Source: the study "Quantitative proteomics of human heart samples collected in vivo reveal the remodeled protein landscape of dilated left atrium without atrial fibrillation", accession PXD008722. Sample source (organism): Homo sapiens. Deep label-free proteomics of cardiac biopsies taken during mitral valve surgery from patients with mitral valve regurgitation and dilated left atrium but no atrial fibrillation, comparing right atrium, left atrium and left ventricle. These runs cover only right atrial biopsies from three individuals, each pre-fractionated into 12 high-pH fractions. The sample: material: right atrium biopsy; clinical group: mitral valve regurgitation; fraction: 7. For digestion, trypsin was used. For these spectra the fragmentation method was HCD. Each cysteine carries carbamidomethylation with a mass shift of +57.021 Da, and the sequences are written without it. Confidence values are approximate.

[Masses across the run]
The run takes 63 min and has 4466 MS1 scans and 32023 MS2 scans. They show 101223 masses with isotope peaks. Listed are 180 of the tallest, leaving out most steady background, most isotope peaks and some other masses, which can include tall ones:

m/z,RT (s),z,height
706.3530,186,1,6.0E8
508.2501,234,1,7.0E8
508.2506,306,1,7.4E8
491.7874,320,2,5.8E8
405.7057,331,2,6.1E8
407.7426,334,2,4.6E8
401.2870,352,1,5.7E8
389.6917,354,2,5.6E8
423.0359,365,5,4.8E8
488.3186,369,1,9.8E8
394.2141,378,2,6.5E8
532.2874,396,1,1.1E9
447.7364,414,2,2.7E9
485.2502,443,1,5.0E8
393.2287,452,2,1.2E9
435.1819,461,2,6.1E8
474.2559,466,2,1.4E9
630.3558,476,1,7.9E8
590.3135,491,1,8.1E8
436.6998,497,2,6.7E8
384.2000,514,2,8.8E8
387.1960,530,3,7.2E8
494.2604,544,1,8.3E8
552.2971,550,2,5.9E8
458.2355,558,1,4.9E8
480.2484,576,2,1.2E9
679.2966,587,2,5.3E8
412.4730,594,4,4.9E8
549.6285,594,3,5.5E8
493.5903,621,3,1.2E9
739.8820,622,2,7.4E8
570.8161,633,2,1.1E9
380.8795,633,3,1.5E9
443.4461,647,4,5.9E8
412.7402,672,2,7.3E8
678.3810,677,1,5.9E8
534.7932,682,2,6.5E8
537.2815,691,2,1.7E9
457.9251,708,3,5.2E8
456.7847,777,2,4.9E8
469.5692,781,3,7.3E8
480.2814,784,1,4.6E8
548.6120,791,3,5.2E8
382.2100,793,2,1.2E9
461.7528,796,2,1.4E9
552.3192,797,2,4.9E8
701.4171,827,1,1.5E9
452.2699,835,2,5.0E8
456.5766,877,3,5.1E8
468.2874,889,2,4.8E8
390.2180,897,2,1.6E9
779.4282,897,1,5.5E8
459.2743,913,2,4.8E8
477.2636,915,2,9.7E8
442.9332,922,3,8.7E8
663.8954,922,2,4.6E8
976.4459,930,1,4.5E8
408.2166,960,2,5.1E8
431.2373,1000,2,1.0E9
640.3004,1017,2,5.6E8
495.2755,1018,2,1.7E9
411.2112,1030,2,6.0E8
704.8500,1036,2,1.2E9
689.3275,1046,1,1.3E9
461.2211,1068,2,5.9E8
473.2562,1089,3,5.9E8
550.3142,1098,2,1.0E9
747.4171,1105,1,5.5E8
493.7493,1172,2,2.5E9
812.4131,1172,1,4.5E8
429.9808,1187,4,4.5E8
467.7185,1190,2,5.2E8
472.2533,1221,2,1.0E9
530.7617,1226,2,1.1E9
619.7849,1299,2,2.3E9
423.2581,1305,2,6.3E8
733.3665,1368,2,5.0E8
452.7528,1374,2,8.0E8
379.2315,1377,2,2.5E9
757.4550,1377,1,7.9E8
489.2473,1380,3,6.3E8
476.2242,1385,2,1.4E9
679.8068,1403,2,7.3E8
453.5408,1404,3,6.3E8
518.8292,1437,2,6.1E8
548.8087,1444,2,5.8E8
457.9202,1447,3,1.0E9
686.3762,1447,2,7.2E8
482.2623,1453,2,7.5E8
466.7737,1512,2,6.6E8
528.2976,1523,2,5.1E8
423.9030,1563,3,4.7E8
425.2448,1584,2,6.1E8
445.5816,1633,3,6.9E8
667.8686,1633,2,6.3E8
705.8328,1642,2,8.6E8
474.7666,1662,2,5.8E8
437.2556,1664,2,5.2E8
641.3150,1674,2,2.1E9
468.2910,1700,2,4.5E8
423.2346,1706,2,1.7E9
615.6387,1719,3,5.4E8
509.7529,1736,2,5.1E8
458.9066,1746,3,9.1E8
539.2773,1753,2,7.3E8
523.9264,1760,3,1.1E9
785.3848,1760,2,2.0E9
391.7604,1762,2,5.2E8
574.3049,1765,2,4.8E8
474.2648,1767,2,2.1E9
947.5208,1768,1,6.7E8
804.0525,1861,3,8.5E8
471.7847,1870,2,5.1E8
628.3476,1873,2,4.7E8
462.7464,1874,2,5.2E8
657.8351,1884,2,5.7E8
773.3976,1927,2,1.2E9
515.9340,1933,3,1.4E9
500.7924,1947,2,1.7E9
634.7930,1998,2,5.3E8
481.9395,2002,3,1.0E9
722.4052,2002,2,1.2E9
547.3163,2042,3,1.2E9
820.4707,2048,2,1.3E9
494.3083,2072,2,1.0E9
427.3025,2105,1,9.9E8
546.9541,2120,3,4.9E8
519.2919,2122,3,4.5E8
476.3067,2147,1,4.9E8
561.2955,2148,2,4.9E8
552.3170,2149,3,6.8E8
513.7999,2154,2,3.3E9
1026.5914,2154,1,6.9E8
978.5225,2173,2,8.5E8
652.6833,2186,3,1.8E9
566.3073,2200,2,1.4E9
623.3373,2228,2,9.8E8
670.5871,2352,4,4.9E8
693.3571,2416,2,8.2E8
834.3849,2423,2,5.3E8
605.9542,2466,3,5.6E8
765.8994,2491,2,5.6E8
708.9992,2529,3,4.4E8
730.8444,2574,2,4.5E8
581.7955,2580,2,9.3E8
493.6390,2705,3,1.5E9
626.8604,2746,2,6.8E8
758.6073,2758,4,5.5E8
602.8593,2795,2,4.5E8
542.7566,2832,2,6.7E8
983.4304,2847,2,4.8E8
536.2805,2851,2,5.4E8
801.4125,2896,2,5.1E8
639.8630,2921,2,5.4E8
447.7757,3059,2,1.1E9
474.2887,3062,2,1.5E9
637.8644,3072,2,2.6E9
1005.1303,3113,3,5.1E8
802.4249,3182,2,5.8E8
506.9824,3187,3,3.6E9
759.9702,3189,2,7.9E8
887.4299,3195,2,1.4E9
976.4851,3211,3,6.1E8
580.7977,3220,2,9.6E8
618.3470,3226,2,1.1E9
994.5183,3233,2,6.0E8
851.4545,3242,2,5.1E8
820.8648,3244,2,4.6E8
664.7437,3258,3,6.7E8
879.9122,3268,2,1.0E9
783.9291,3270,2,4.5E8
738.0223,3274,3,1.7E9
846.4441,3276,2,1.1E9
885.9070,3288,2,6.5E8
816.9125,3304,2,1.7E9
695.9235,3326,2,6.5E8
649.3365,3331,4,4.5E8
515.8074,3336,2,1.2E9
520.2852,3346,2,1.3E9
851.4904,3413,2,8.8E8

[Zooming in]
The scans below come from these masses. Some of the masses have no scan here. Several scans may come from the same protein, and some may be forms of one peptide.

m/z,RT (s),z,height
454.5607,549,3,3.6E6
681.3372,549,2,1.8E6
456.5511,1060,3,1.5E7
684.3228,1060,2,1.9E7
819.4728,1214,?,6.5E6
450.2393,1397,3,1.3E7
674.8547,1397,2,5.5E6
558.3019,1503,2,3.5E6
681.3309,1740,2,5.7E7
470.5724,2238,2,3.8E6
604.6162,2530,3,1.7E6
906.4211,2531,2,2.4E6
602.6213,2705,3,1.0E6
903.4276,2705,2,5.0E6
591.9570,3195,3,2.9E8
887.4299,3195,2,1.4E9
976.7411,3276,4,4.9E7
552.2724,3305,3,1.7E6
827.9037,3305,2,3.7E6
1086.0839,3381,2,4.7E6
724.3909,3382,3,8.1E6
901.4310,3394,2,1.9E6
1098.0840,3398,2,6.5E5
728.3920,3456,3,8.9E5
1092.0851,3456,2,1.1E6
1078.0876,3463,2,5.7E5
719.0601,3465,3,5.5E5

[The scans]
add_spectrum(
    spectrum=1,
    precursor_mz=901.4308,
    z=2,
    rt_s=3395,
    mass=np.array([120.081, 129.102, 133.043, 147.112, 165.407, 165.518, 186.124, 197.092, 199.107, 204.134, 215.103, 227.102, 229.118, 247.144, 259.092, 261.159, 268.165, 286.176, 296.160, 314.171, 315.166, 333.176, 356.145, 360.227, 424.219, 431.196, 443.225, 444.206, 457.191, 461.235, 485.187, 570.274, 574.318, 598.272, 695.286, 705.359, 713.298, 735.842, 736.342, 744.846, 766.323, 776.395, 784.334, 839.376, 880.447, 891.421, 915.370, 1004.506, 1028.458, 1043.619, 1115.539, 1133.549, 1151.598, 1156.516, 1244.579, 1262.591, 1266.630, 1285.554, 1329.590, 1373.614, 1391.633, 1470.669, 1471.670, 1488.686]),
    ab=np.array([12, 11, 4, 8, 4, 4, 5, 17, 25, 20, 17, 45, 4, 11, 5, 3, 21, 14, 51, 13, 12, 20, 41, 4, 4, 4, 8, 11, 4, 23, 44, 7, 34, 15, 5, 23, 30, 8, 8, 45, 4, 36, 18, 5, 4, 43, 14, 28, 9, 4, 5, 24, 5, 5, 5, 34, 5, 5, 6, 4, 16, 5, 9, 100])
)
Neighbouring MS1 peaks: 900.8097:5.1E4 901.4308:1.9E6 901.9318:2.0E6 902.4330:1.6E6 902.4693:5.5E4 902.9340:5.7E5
Best hit: (fo)-VSVPEEELDAMLQEGK, probability 55%; alternatively VS(fo)VPEEELDAMLQEGK, probability 35%
The site of the modification is ambiguous.
Ion assignments (first sequence):
129.102 y1-18
147.112 y1
186.124 y2-18
197.092 b2-18
199.107 PE-28 internal
204.134 y2
215.103 b2
227.102 PE internal
229.118 LD internal
259.092 EE internal
286.176 a3
296.160 b3-18
314.171 b3
315.166 y3-18
333.176 y3
356.145 PEE internal
431.196 LDAM internal
443.225 y4-18
444.206 y4-17
461.235 y4
485.187 PEEE internal
574.318 y5
598.272 PEEEL internal
705.359 y6
713.298 PEEELD internal
735.842 y13-18^2+
736.342 y13-18^2+ 13C
744.846 y13^2+
776.395 y7
891.421 y8
1004.506 y9
1115.539 y10-18
1133.549 y10
1244.579 y11-18
1262.591 y11
1373.614 y12-18
1391.633 y12
1470.669 y13-18
1471.670 y13-17
1488.686 y13

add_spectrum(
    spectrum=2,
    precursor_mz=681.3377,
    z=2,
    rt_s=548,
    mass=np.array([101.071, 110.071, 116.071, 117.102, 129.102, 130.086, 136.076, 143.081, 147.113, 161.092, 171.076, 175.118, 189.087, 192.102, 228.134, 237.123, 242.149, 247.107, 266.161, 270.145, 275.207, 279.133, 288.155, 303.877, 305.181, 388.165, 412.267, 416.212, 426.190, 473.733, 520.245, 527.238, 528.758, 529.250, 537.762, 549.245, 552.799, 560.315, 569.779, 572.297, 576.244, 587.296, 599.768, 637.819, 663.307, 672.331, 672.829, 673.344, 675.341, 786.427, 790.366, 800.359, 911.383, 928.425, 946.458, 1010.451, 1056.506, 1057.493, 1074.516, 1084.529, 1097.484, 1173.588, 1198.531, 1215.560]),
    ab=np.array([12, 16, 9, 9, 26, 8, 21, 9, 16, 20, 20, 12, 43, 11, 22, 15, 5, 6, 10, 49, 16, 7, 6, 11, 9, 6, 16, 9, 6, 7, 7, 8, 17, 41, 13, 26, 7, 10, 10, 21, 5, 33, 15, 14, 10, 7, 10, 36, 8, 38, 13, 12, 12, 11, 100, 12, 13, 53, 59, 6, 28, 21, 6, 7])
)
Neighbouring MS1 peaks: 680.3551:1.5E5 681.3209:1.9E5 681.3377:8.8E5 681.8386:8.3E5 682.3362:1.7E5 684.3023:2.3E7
Best hit: STVQCLTCHKK, probability 99%
Ion assignments:
101.071 imm(Q)
110.071 imm(H)
129.102 y1-18
130.086 y1-17
147.113 y1
161.092 a2
171.076 b2-18
189.087 b2
228.134 VQ internal
266.161 HK internal
270.145 b3-18
275.207 y2
288.155 b3
388.165 VQC internal
412.267 y3
416.212 b4
426.190 CHK internal
473.733 y7^2+
527.238 TCHK internal
528.758 y8-18^2+
529.250 y8-17^2+
537.762 y8^2+
572.297 y4
576.244 b5
587.296 y9^2+
599.768 b10-17^2+
637.819 y10^2+
672.331 parent-18^2+
672.829 parent-17^2+
673.344 y5
786.427 y6
946.458 y7
1056.506 y8-18
1057.493 y8-17
1074.516 y8
1173.588 y9
1198.531 b10-17
1215.560 b10

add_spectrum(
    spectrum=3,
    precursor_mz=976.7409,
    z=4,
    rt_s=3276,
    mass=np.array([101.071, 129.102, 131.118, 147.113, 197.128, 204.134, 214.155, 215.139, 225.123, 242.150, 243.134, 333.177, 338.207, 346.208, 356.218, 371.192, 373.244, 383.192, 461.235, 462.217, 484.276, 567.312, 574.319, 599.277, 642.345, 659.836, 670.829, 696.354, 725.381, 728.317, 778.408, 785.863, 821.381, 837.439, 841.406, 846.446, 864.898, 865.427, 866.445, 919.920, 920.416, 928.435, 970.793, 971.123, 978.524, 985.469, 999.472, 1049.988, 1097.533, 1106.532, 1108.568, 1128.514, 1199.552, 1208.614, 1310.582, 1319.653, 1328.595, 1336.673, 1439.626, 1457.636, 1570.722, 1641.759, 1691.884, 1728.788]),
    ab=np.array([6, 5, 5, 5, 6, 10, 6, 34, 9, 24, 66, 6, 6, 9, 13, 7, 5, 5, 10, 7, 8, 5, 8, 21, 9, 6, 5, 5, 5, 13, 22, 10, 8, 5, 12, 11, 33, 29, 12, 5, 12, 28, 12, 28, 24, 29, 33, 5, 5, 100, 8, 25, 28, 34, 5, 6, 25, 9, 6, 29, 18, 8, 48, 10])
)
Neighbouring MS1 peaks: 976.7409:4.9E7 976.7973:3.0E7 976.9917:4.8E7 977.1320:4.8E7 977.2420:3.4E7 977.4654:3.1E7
Best hit: unassigned
A peptide near this m/z would explain some peaks: QLEAEKMELQSALEEAEASLEHEEGK, 3+, precursor 976.80. Ions: y1 147.113, y2 204.134, b2 242.150, y3 333.177, b3 371.192, y4 462.217, y5 599.277, y6 728.317, y7 841.406, y8 928.435, y9 999.472, y10 1128.514, y11 1199.552, y12 1328.595, y13 1457.636, y14 1570.722, y15 1641.759, y16 1728.788

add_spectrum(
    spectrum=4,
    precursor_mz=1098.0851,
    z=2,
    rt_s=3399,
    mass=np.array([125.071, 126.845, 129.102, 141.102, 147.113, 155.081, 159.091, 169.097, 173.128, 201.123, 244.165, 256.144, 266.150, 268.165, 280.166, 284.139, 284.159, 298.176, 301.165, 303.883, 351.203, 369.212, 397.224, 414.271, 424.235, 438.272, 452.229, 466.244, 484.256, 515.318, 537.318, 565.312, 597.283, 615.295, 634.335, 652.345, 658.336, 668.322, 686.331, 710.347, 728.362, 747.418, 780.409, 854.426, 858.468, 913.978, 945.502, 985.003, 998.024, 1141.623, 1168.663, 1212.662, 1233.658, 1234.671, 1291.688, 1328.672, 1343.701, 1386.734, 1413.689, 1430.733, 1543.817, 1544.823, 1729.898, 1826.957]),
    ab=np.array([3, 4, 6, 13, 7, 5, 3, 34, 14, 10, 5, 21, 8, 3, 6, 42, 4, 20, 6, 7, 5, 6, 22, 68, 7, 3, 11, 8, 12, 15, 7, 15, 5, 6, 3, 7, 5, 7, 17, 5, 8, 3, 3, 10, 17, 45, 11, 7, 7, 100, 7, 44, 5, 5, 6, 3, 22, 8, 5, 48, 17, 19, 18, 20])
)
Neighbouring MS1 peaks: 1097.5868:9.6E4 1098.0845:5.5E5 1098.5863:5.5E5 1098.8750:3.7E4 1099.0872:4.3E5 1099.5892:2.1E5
Best hit: SLPAPWLSM(ox)APVS(fo)WITPGLK, probability 60%; alternatively SLPAPWLS(fo)M(ox)APVSWITPGLK, probability 25%
The site of the modification is ambiguous.
Ion assignments (first sequence):
129.102 y1-18
147.113 y1
159.091 imm(W)
173.128 a2
201.123 b2
266.150 PAP internal
268.165 APV internal
280.166 b3-18
298.176 b3
351.203 b4-18
369.212 b4
397.224 PWL internal
414.271 y4
452.229 PAPW internal
484.256 PWLS internal
515.318 y5
565.312 PAPWL internal
634.335 b6-18
652.345 b6
747.418 b7-18
913.978 y16^2+
998.024 y18^2+
1343.701 y12
1430.733 y13
1543.817 y14
1544.823 y14 13C
1729.898 y15
1826.957 y16

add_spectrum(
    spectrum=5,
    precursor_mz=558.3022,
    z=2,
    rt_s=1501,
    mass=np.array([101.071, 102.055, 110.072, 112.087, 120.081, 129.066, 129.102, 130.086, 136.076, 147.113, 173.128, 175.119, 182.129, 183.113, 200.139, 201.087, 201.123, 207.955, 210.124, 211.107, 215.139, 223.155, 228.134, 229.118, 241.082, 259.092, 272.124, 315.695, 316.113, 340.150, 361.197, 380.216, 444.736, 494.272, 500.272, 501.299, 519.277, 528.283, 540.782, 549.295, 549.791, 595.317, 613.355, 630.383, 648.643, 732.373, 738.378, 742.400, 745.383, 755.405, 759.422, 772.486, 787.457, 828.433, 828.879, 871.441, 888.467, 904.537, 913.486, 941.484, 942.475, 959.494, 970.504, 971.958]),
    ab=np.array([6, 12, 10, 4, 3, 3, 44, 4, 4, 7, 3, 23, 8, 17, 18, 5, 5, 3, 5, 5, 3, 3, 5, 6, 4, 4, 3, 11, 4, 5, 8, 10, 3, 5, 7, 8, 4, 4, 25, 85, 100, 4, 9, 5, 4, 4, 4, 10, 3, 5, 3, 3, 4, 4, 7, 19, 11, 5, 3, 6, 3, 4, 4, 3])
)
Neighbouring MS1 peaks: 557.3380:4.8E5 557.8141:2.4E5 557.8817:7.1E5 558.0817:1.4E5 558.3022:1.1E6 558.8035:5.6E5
Best hit: QVEELRWR, probability 99%
Ion assignments:
101.071 a1
102.055 imm(E)
112.087 imm(R-17)
175.119 y1
200.139 a2
201.123 VE-28 internal
210.124 b2-18
211.107 b2-17
228.134 b2
229.118 VE internal
241.082 EE-18 internal
259.092 EE internal
315.695 y4^2+
340.150 b3-17
361.197 y2
380.216 y5^2+
444.736 y6^2+
494.272 y7^2+
500.272 y3-17
549.295 parent-18^2+
549.791 parent-17^2+
613.355 y4-17
630.383 y4
738.378 b6-17
742.400 y5-17
755.405 b6
759.422 y5
871.441 y6-17
888.467 y6
913.486 a7
941.484 b7
970.504 y7-17

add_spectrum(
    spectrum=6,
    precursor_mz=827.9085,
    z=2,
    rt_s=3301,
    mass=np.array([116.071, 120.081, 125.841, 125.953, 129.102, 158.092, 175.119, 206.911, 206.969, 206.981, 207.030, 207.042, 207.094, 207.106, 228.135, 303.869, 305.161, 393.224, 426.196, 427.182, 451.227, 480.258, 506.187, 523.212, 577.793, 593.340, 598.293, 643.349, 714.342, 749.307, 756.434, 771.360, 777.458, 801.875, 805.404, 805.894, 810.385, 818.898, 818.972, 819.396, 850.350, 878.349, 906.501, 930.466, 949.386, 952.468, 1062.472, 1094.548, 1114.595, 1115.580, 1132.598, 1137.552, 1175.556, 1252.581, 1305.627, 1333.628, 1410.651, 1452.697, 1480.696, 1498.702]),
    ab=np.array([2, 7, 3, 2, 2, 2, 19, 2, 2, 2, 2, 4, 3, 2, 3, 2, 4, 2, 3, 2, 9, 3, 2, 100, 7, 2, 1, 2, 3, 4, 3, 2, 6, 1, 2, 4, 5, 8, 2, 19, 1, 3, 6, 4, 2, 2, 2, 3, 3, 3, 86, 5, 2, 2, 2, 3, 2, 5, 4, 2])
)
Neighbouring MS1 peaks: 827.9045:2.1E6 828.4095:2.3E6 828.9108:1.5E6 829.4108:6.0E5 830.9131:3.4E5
Best hit: LNGTDPEEAILSAFR, carrying a sodium ion in place of a proton (+21.982 Da) at an undetermined site, probability 90%
Ion assignments:
120.081 imm(F)
158.092 y1-17
175.119 y1
228.135 b2
305.161 y2-17
393.224 y3
427.182 PEEA internal
480.258 y4
506.187 b5-17
523.212 b5
593.340 y5
714.342 y13^2+
749.307 b7
771.360 y14^2+
777.458 y7
818.898 parent-18^2+
819.396 parent-17^2+
850.350 a8
878.349 b8
906.501 y8
949.386 b9
1062.472 b10
1114.595 y10-18
1115.580 y10-17
1132.598 y10
1175.556 b11
1252.581 y11-17
1305.627 a13
1333.628 b13
1410.651 y13-17
1452.697 a14
1480.696 b14

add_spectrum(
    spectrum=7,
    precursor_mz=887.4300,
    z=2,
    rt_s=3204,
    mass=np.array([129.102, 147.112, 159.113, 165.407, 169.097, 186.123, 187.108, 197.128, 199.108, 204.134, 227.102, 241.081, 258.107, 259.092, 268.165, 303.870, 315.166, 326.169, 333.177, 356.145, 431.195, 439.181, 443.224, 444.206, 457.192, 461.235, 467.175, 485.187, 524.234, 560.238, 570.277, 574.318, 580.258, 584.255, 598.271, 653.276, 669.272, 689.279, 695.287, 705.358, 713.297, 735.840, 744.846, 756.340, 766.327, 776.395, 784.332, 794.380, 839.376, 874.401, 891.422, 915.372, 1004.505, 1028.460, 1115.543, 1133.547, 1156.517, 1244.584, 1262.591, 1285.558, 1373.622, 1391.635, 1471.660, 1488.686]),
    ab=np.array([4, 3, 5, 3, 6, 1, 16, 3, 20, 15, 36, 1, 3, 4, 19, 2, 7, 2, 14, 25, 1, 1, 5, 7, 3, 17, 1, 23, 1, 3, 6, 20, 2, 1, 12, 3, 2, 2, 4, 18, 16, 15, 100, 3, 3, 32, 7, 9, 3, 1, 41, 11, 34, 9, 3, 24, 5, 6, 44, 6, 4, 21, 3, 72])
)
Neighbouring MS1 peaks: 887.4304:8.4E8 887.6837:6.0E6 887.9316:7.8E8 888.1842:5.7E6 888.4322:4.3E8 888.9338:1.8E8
Best hit: VSVPEEELDAMLQEGK, probability 99%
Ion assignments:
129.102 y1-18
147.112 y1
159.113 a2
169.097 b2-18
186.123 y2-18
187.108 b2
197.128 VP internal
199.108 PE-28 internal
204.134 y2
227.102 PE internal
241.081 EE-18 internal
258.107 QE internal
259.092 EE internal
268.165 b3-18
315.166 y3-18
326.169 VPE internal
333.177 y3
356.145 PEE internal
431.195 LDAM internal
443.224 y4-18
444.206 y4-17
461.235 y4
485.187 PEEE internal
574.318 y5
598.271 PEEEL internal
705.358 y6
713.297 PEEELD internal
735.840 y13-18^2+
744.846 y13^2+
776.395 y7
794.380 y14^2+
874.401 y8-17
891.422 y8
1004.505 y9
1115.543 y10-18
1133.547 y10
1244.584 y11-18
1262.591 y11
1373.622 y12-18
1391.635 y12
1471.660 y13-17
1488.686 y13

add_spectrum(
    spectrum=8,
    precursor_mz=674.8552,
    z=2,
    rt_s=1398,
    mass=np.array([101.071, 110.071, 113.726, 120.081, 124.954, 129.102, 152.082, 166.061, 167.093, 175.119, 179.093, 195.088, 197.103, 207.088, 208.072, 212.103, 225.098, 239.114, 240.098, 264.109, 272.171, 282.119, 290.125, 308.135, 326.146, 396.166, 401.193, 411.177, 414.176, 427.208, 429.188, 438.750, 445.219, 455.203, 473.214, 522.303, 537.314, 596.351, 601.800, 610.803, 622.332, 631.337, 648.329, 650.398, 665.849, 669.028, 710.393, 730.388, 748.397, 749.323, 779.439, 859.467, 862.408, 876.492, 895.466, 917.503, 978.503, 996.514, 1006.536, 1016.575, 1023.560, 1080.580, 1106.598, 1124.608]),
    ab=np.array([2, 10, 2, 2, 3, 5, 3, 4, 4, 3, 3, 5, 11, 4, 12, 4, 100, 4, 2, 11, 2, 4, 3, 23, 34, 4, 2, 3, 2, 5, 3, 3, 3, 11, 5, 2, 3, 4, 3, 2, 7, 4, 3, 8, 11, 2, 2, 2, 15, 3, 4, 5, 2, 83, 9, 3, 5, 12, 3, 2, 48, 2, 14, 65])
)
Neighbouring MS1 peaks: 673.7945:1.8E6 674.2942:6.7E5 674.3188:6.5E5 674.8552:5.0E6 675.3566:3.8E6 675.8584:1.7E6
Best hit: SHTFPELAYRK, probability 99%
Ion assignments:
110.071 imm(H)
120.081 imm(F)
129.102 y1-18
197.103 a2
207.088 b2-18
225.098 b2
239.114 HT internal
308.135 b3-18
326.146 b3
438.750 y7^2+
445.219 a4
455.203 b4-18
473.214 b4
537.314 y4
601.800 b10^2+
622.332 y10-18^2+
631.337 y10^2+
650.398 y5
665.849 parent-18^2+
730.388 PELAYR internal
779.439 y6
859.467 y7-17
876.492 y7
1006.536 y8-17
1023.560 y8
1106.598 y9-18
1124.608 y9

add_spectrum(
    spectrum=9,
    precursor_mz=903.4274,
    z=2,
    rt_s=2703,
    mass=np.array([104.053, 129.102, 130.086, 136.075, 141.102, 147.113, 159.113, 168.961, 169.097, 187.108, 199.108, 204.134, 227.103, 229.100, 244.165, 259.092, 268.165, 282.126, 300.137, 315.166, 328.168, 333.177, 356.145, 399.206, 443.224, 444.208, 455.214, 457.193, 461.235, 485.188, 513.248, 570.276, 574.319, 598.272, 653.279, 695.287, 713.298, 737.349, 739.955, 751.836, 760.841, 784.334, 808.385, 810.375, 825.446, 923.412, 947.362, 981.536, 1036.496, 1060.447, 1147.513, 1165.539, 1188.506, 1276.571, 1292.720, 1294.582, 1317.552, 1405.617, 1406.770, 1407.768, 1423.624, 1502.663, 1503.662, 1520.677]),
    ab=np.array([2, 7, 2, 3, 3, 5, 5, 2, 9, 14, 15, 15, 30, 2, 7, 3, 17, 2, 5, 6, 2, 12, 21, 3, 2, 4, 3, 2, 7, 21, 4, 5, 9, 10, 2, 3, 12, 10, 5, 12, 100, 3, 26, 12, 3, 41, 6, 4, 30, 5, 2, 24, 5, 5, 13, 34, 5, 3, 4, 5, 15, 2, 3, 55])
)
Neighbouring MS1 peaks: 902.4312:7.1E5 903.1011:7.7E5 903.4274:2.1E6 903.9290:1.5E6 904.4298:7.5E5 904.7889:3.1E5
Against scan 7, this peptide measures about 31.99 Da heavier. Recurring here: that scan's b2, y1, y2, y3, y4 and y5. Moved by the same mass: scan 7's y6 to 737.349, y7 to 808.385, y8 to 923.412, y9 to 1036.496, y10 to 1165.539.
Best hit: VSVPEEELDAM(diox)LQEGK, probability 90%
Ion assignments:
104.053 imm(M)
129.102 y1-18
130.086 y1-17
147.113 y1
159.113 a2
169.097 b2-18
187.108 b2
199.108 PE-28 internal
204.134 y2
227.103 PE internal
259.092 EE internal
268.165 b3-18
315.166 y3-18
333.177 y3
356.145 PEE internal
443.224 y4-18
444.208 y4-17
455.214 VPEE internal
461.235 y4
485.188 PEEE internal
574.319 y5
598.272 PEEEL internal
713.298 PEEELD internal
737.349 y6
751.836 y13-18^2+
760.841 y13^2+
808.385 y7
810.375 y14^2+
923.412 y8
1036.496 y9
1165.539 y10
1276.571 y11-18
1294.582 y11
1405.617 y12-18
1423.624 y12
1502.663 y13-18
1503.662 y13-17
1520.677 y13

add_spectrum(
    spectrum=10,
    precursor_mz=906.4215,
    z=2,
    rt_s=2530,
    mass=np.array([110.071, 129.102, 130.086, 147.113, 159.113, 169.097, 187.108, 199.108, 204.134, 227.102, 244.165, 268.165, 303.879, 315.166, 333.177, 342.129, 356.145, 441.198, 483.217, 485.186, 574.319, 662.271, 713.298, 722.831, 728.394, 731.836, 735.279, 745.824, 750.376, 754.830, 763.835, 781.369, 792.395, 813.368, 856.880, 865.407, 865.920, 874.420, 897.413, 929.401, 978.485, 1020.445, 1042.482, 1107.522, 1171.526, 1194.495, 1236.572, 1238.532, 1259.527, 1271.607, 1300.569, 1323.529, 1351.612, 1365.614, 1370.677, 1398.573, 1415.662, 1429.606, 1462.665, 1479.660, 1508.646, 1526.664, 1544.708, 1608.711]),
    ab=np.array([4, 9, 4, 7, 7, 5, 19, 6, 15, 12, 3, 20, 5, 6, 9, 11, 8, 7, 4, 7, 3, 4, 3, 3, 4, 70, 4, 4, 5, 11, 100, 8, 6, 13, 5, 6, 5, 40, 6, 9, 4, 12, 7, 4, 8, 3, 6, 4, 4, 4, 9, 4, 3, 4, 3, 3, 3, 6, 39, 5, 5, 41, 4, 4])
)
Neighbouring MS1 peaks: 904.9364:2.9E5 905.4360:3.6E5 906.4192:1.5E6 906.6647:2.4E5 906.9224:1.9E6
Relative to scan 7, this peptide measures about 37.98 Da heavier. The peaks in common include scan 7's b2, y1, y2, y3 and y5. Moved by the same mass: scan 7's y8 to 929.401, y9 to 1042.482, y10 to 1171.526, y11 to 1300.569, y12 to 1429.606.
Best hit: VSVPEEELDAM(ox)LQEGK with a sodium ion in place of a proton (+21.982 Da); the site is not settled, probability 90%
Ion assignments:
129.102 y1-18
130.086 y1-17
147.113 y1
159.113 a2
169.097 b2-18
187.108 b2
199.108 PE-28 internal
204.134 y2
227.102 PE internal
268.165 b3-18
315.166 y3-18
333.177 y3
356.145 PEE internal
485.186 PEEE internal
574.319 y5
728.394 y7-64
731.836 y13-64^2+
735.279 PEEELD(na) internal
754.830 y13-18^2+
763.835 y13^2+
781.369 y14-64^2+
792.395 y7
813.368 y14^2+
856.880 y15^2+
865.407 y8-64
874.420 parent-64^2+
897.413 parent-18^2+
929.401 y8
978.485 y9-64
1020.445 b9
1042.482 y9
1107.522 y10-64
1171.526 y10
1236.572 y11-64
1238.532 b11
1300.569 y11
1351.612 b12
1365.614 y12-64
1415.662 b13-64
1429.606 y12
1462.665 y13-64
1479.660 b13
1508.646 y13-18
1526.664 y13
1544.708 b14-64
1608.711 b14

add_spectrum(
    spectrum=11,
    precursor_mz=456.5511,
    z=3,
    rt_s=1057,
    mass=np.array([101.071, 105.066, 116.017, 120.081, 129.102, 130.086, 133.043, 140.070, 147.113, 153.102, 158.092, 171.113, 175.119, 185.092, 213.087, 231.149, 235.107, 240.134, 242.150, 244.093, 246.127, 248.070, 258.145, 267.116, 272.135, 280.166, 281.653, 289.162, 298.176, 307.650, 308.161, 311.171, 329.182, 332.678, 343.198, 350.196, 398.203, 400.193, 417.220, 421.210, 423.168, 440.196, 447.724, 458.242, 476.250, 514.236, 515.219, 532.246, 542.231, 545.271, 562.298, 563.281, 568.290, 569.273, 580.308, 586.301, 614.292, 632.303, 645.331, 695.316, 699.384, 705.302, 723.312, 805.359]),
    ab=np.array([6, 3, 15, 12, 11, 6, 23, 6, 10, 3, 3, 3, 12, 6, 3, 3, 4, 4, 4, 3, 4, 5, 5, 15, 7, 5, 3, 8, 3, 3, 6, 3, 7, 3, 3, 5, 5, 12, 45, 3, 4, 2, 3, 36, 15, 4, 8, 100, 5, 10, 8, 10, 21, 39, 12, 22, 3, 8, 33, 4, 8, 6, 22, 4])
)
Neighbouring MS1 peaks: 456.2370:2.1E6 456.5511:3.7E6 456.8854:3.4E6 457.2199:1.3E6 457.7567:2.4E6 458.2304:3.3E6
Best hit: KEAFSCIDQNR, probability 99%
Ion assignments:
101.071 imm(Q)
120.081 imm(F)
133.043 imm(C(cam))
158.092 y1-17
175.119 y1
235.107 FS internal
240.134 b2-18
244.093 DQ internal
248.070 SC internal
258.145 b2
272.135 y2-17
289.162 y2
311.171 b3-18
329.182 b3
400.193 y3-17
417.220 y3
458.242 b4-18
476.250 b4
514.236 y4-18
515.219 y4-17
532.246 y4
545.271 b5-18
563.281 b5
645.331 y5
695.316 a6
705.302 b6-18
723.312 b6
805.359 y6

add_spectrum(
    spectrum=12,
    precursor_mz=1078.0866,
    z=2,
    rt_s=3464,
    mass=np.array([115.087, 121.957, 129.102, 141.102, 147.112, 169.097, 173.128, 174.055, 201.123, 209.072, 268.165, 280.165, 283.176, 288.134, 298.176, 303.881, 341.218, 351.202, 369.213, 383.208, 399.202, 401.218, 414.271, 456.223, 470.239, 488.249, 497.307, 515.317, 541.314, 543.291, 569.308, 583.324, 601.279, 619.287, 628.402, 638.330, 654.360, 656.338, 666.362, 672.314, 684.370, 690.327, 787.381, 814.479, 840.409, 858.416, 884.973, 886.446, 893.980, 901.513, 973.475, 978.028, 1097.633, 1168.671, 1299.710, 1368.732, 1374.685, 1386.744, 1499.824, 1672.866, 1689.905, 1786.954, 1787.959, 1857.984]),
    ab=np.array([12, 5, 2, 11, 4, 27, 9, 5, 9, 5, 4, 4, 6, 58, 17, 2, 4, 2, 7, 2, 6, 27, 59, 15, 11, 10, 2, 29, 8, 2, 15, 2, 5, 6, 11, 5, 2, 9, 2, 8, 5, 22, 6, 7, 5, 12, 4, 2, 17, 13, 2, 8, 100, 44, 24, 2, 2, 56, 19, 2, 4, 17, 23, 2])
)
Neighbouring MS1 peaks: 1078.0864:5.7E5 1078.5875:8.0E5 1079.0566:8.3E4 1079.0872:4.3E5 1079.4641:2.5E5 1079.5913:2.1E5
Best hit: SLPAPW(kyn)LSMAPVSWITPGLK, probability 90%
Ion assignments:
129.102 y1-18
141.102 PA-28 internal
147.112 y1
169.097 PA internal
173.128 a2
201.123 b2
268.165 APV internal
280.165 b3-18
288.134 PW(kyn) internal
298.176 b3
341.218 a4
351.202 b4-18
369.213 b4
401.218 PW(kyn)L internal
414.271 y4
456.223 PAPW(kyn) internal
470.239 PVSW internal
488.249 PW(kyn)LS internal
497.307 y5-18
515.317 y5
569.308 PAPW(kyn)L internal
583.324 PVSWI internal
619.287 PW(kyn)LSM internal
628.402 y6
638.330 b6-18
656.338 b6
684.370 PVSWIT internal
690.327 PW(kyn)LSMA internal
814.479 y7
884.973 y16-18^2+
893.980 y16^2+
901.513 y8
978.028 y18^2+
1097.633 y10
1168.671 y11
1299.710 y12
1368.732 y13-18
1386.744 y13
1499.824 y14
1672.866 y15-17
1689.905 y15
1786.954 y16
1787.959 y16 13C
1857.984 y17

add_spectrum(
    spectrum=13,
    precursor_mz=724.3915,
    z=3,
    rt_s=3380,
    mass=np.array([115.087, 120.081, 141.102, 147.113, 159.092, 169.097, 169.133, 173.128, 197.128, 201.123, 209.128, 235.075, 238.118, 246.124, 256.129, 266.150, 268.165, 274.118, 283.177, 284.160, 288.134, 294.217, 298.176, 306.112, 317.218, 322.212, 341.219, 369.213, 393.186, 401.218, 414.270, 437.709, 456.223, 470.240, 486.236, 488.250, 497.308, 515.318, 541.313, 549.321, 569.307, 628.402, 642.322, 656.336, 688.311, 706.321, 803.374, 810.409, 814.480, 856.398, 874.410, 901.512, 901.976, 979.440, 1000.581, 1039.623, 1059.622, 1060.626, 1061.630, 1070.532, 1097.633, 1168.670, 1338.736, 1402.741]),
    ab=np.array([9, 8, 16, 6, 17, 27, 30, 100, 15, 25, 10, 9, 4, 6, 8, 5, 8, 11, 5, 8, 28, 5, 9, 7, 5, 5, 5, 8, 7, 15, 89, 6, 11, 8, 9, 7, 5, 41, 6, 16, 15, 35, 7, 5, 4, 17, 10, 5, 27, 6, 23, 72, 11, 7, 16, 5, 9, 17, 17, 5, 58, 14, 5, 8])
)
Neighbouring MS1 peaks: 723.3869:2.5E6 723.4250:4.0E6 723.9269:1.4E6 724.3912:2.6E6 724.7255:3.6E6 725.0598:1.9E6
Against scan 12, the neutral mass is about 15.99 Da heavier. The peaks in common include scan 12's y1, y4, y5, y6, y7, y8, y10 and y11. Moved by the same mass, divided by the ion's charge: that scan's y13 to 1402.741, y16^2+ to 901.976.
Best hit: SLPAPW(kyn)LSM(ox)APVSWITPGLK, probability 85%
Ion assignments:
141.102 PA-28 internal
147.113 y1
159.092 imm(W)
169.097 PA internal
169.133 PV-28 internal
173.128 a2
197.128 PV internal
201.123 b2
235.075 SM(ox) internal
238.118 TPG-18 internal
246.124 SW-28 internal
256.129 TPG internal
266.150 PAP internal
268.165 APV internal
274.118 SW internal
284.160 PVS internal
288.134 PW(kyn) internal
298.176 b3
306.112 SM(ox)A internal
317.218 y3
341.219 a4
369.213 b4
401.218 PW(kyn)L internal
414.270 y4
456.223 PAPW(kyn) internal
470.240 PVSW internal
488.250 PW(kyn)LS internal
497.308 y5-18
515.318 y5
549.321 y10^2+
569.307 PAPW(kyn)L internal
628.402 y6
656.336 b6
706.321 PW(kyn)LSM(ox)A internal
814.480 y7
901.512 y8
901.976 y16^2+
1000.581 y9
1097.633 y10
1168.670 y11
1338.736 y13-64
1402.741 y13

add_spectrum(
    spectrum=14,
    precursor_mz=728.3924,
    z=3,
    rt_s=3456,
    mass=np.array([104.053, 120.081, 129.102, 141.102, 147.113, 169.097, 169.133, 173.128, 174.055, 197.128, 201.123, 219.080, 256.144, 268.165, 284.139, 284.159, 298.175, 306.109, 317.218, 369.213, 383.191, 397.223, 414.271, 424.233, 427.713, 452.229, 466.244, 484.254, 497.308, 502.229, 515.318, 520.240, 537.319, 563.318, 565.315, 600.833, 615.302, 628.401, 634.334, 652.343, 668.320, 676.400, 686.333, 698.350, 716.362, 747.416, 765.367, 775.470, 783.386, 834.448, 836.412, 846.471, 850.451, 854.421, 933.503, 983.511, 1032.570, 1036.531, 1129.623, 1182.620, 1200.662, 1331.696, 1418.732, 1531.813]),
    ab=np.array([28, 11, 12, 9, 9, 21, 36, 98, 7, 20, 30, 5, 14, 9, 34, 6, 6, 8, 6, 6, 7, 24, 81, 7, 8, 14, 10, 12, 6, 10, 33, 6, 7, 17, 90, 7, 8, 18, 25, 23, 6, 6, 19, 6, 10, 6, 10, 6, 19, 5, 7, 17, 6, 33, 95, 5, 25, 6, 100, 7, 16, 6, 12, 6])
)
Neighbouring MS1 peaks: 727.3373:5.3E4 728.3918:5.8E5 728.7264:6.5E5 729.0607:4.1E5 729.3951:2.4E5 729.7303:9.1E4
Against scan 12, this peptide measures about 28.00 Da heavier. The peaks in common include scan 12's b2, b3, b4, y1, y4, y5 and y6.
Best hit: SLPAPWLSMAPVSW(diox)ITPGLK, probability 90%
Ion assignments:
104.053 imm(M)
129.102 y1-18
141.102 PA-28 internal
147.113 y1
169.097 PA internal
169.133 PV-28 internal
173.128 a2
197.128 PV internal
201.123 b2
219.080 SM internal
256.144 PW-28 internal
268.165 APV internal
284.139 PW internal
284.159 PVS internal
298.175 b3
306.109 SW(diox) internal
317.218 y3
369.213 b4
397.223 PWL internal
414.271 y4
452.229 PAPW internal
484.254 PWLS internal
497.308 y5-18
502.229 PVSW(diox) internal
515.318 y5
520.240 SW(diox)IT internal
565.315 y10^2+
600.833 y11^2+
628.401 y6
634.334 b6-18
652.343 b6
686.333 PWLSMA internal
716.362 PVSW(diox)IT internal
747.416 b7-18
834.448 b8-18
846.471 y7
850.451 y15-18^2+
933.503 y8
1032.570 y9
1036.531 b10-18
1129.623 y10
1200.662 y11
1331.696 y12
1418.732 y13
1531.813 y14

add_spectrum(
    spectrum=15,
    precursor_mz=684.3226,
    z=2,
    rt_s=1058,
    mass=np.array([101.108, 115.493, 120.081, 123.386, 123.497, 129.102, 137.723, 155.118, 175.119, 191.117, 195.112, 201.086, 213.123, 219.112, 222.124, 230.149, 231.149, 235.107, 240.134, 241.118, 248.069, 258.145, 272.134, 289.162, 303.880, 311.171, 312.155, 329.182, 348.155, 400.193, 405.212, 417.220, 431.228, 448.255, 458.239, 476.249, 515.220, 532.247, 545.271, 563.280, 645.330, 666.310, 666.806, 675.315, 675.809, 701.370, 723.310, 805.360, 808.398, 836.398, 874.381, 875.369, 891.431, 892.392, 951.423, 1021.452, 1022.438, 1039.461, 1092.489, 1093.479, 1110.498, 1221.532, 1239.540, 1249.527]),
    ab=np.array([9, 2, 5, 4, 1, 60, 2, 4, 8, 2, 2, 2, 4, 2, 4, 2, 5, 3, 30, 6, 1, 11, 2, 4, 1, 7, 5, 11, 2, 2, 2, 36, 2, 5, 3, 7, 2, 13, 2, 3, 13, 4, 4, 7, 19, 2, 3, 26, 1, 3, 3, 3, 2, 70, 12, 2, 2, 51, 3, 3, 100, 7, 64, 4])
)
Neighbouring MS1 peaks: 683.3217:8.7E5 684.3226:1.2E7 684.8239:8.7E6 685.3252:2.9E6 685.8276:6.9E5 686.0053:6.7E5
Same neutral mass as scan 11, at another charge and at about the same time. The peaks in common include that scan's b5, b6, y1, y2, y3, y4, y5 and y6.
Best hit: KEAFSCIDQNR, probability 99%
Ion assignments:
101.108 a1
120.081 imm(F)
175.119 y1
191.117 AF-28 internal
201.086 EA internal
219.112 AF internal
230.149 a2
235.107 FS internal
240.134 b2-18
241.118 b2-17
248.069 SC internal
258.145 b2
272.134 y2-17
289.162 y2
311.171 b3-18
312.155 b3-17
329.182 b3
348.155 EAF internal
400.193 y3-17
417.220 y3
448.255 a4
458.239 b4-18
476.249 b4
515.220 y4-17
532.247 y4
545.271 b5-18
563.280 b5
645.330 y5
675.315 parent-18^2+
675.809 parent-17^2+
723.310 b6
805.360 y6
808.398 a7
836.398 b7
874.381 y7-18
875.369 y7-17
892.392 y7
951.423 b8
1021.452 y8-18
1022.438 y8-17
1039.461 y8
1092.489 y9-18
1093.479 y9-17
1110.498 y9
1221.532 y10-18
1239.540 y10

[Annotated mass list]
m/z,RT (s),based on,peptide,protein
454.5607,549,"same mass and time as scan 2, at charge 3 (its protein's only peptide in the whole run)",STVQCLTCHKK,USP8 (rests on one peptide)
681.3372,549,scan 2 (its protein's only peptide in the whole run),STVQCLTCHKK,USP8 (rests on one peptide)
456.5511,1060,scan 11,KEAFSCIDQNR,MYL7
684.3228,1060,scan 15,KEAFSCIDQNR,MYL7
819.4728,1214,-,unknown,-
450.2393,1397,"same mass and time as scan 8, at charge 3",SHTFPELAYRK,FARSB
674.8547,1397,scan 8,SHTFPELAYRK,FARSB
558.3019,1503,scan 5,QVEELRWR,TMEM109
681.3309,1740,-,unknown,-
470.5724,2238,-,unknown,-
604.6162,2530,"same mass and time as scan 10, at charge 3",VSVPEEELDAM(ox)LQEGK with a sodium ion in place of a proton (+21.982 Da); the site is not settled,MYL7
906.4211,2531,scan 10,VSVPEEELDAM(ox)LQEGK with a sodium ion in place of a proton (+21.982 Da); the site is not settled,MYL7
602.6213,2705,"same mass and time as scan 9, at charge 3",VSVPEEELDAM(diox)LQEGK,MYL7
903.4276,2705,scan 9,VSVPEEELDAM(diox)LQEGK,MYL7
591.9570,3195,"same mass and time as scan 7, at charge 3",VSVPEEELDAMLQEGK,MYL7
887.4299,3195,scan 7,VSVPEEELDAMLQEGK,MYL7
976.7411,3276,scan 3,unknown,-
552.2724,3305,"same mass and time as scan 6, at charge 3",LNGTDPEEAILSAFR + a sodium ion in place of a proton (+21.982 Da) (site open),MYL7
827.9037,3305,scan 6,"LNGTDPEEAILSAFR and a sodium ion in place of a proton (+21.982 Da), position not fixed by the fragments",MYL7
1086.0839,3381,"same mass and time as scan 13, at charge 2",SLPAPW(kyn)LSM(ox)APVSWITPGLK,A1BG
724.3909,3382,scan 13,SLPAPW(kyn)LSM(ox)APVSWITPGLK,A1BG
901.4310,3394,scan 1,(fo)-VSVPEEELDAMLQEGK (site uncertain),MYL7
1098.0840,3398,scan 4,SLPAPWLSM(ox)APVS(fo)WITPGLK (site uncertain),A1BG
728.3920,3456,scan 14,SLPAPWLSMAPVSW(diox)ITPGLK,A1BG
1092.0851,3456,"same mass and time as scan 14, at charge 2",SLPAPWLSMAPVSW(diox)ITPGLK,A1BG
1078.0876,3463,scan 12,SLPAPW(kyn)LSMAPVSWITPGLK,A1BG
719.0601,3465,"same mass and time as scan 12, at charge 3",SLPAPW(kyn)LSMAPVSWITPGLK,A1BG

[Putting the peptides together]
- Scans 1, 6, 7, 9, 10, 11 and 15: 3 peptides of Myosin regulatory light chain 2, atrial isoform (MYL7, Q01449). These scans cover residues 38-48, 67-82 and 98-112 of its 175 residues.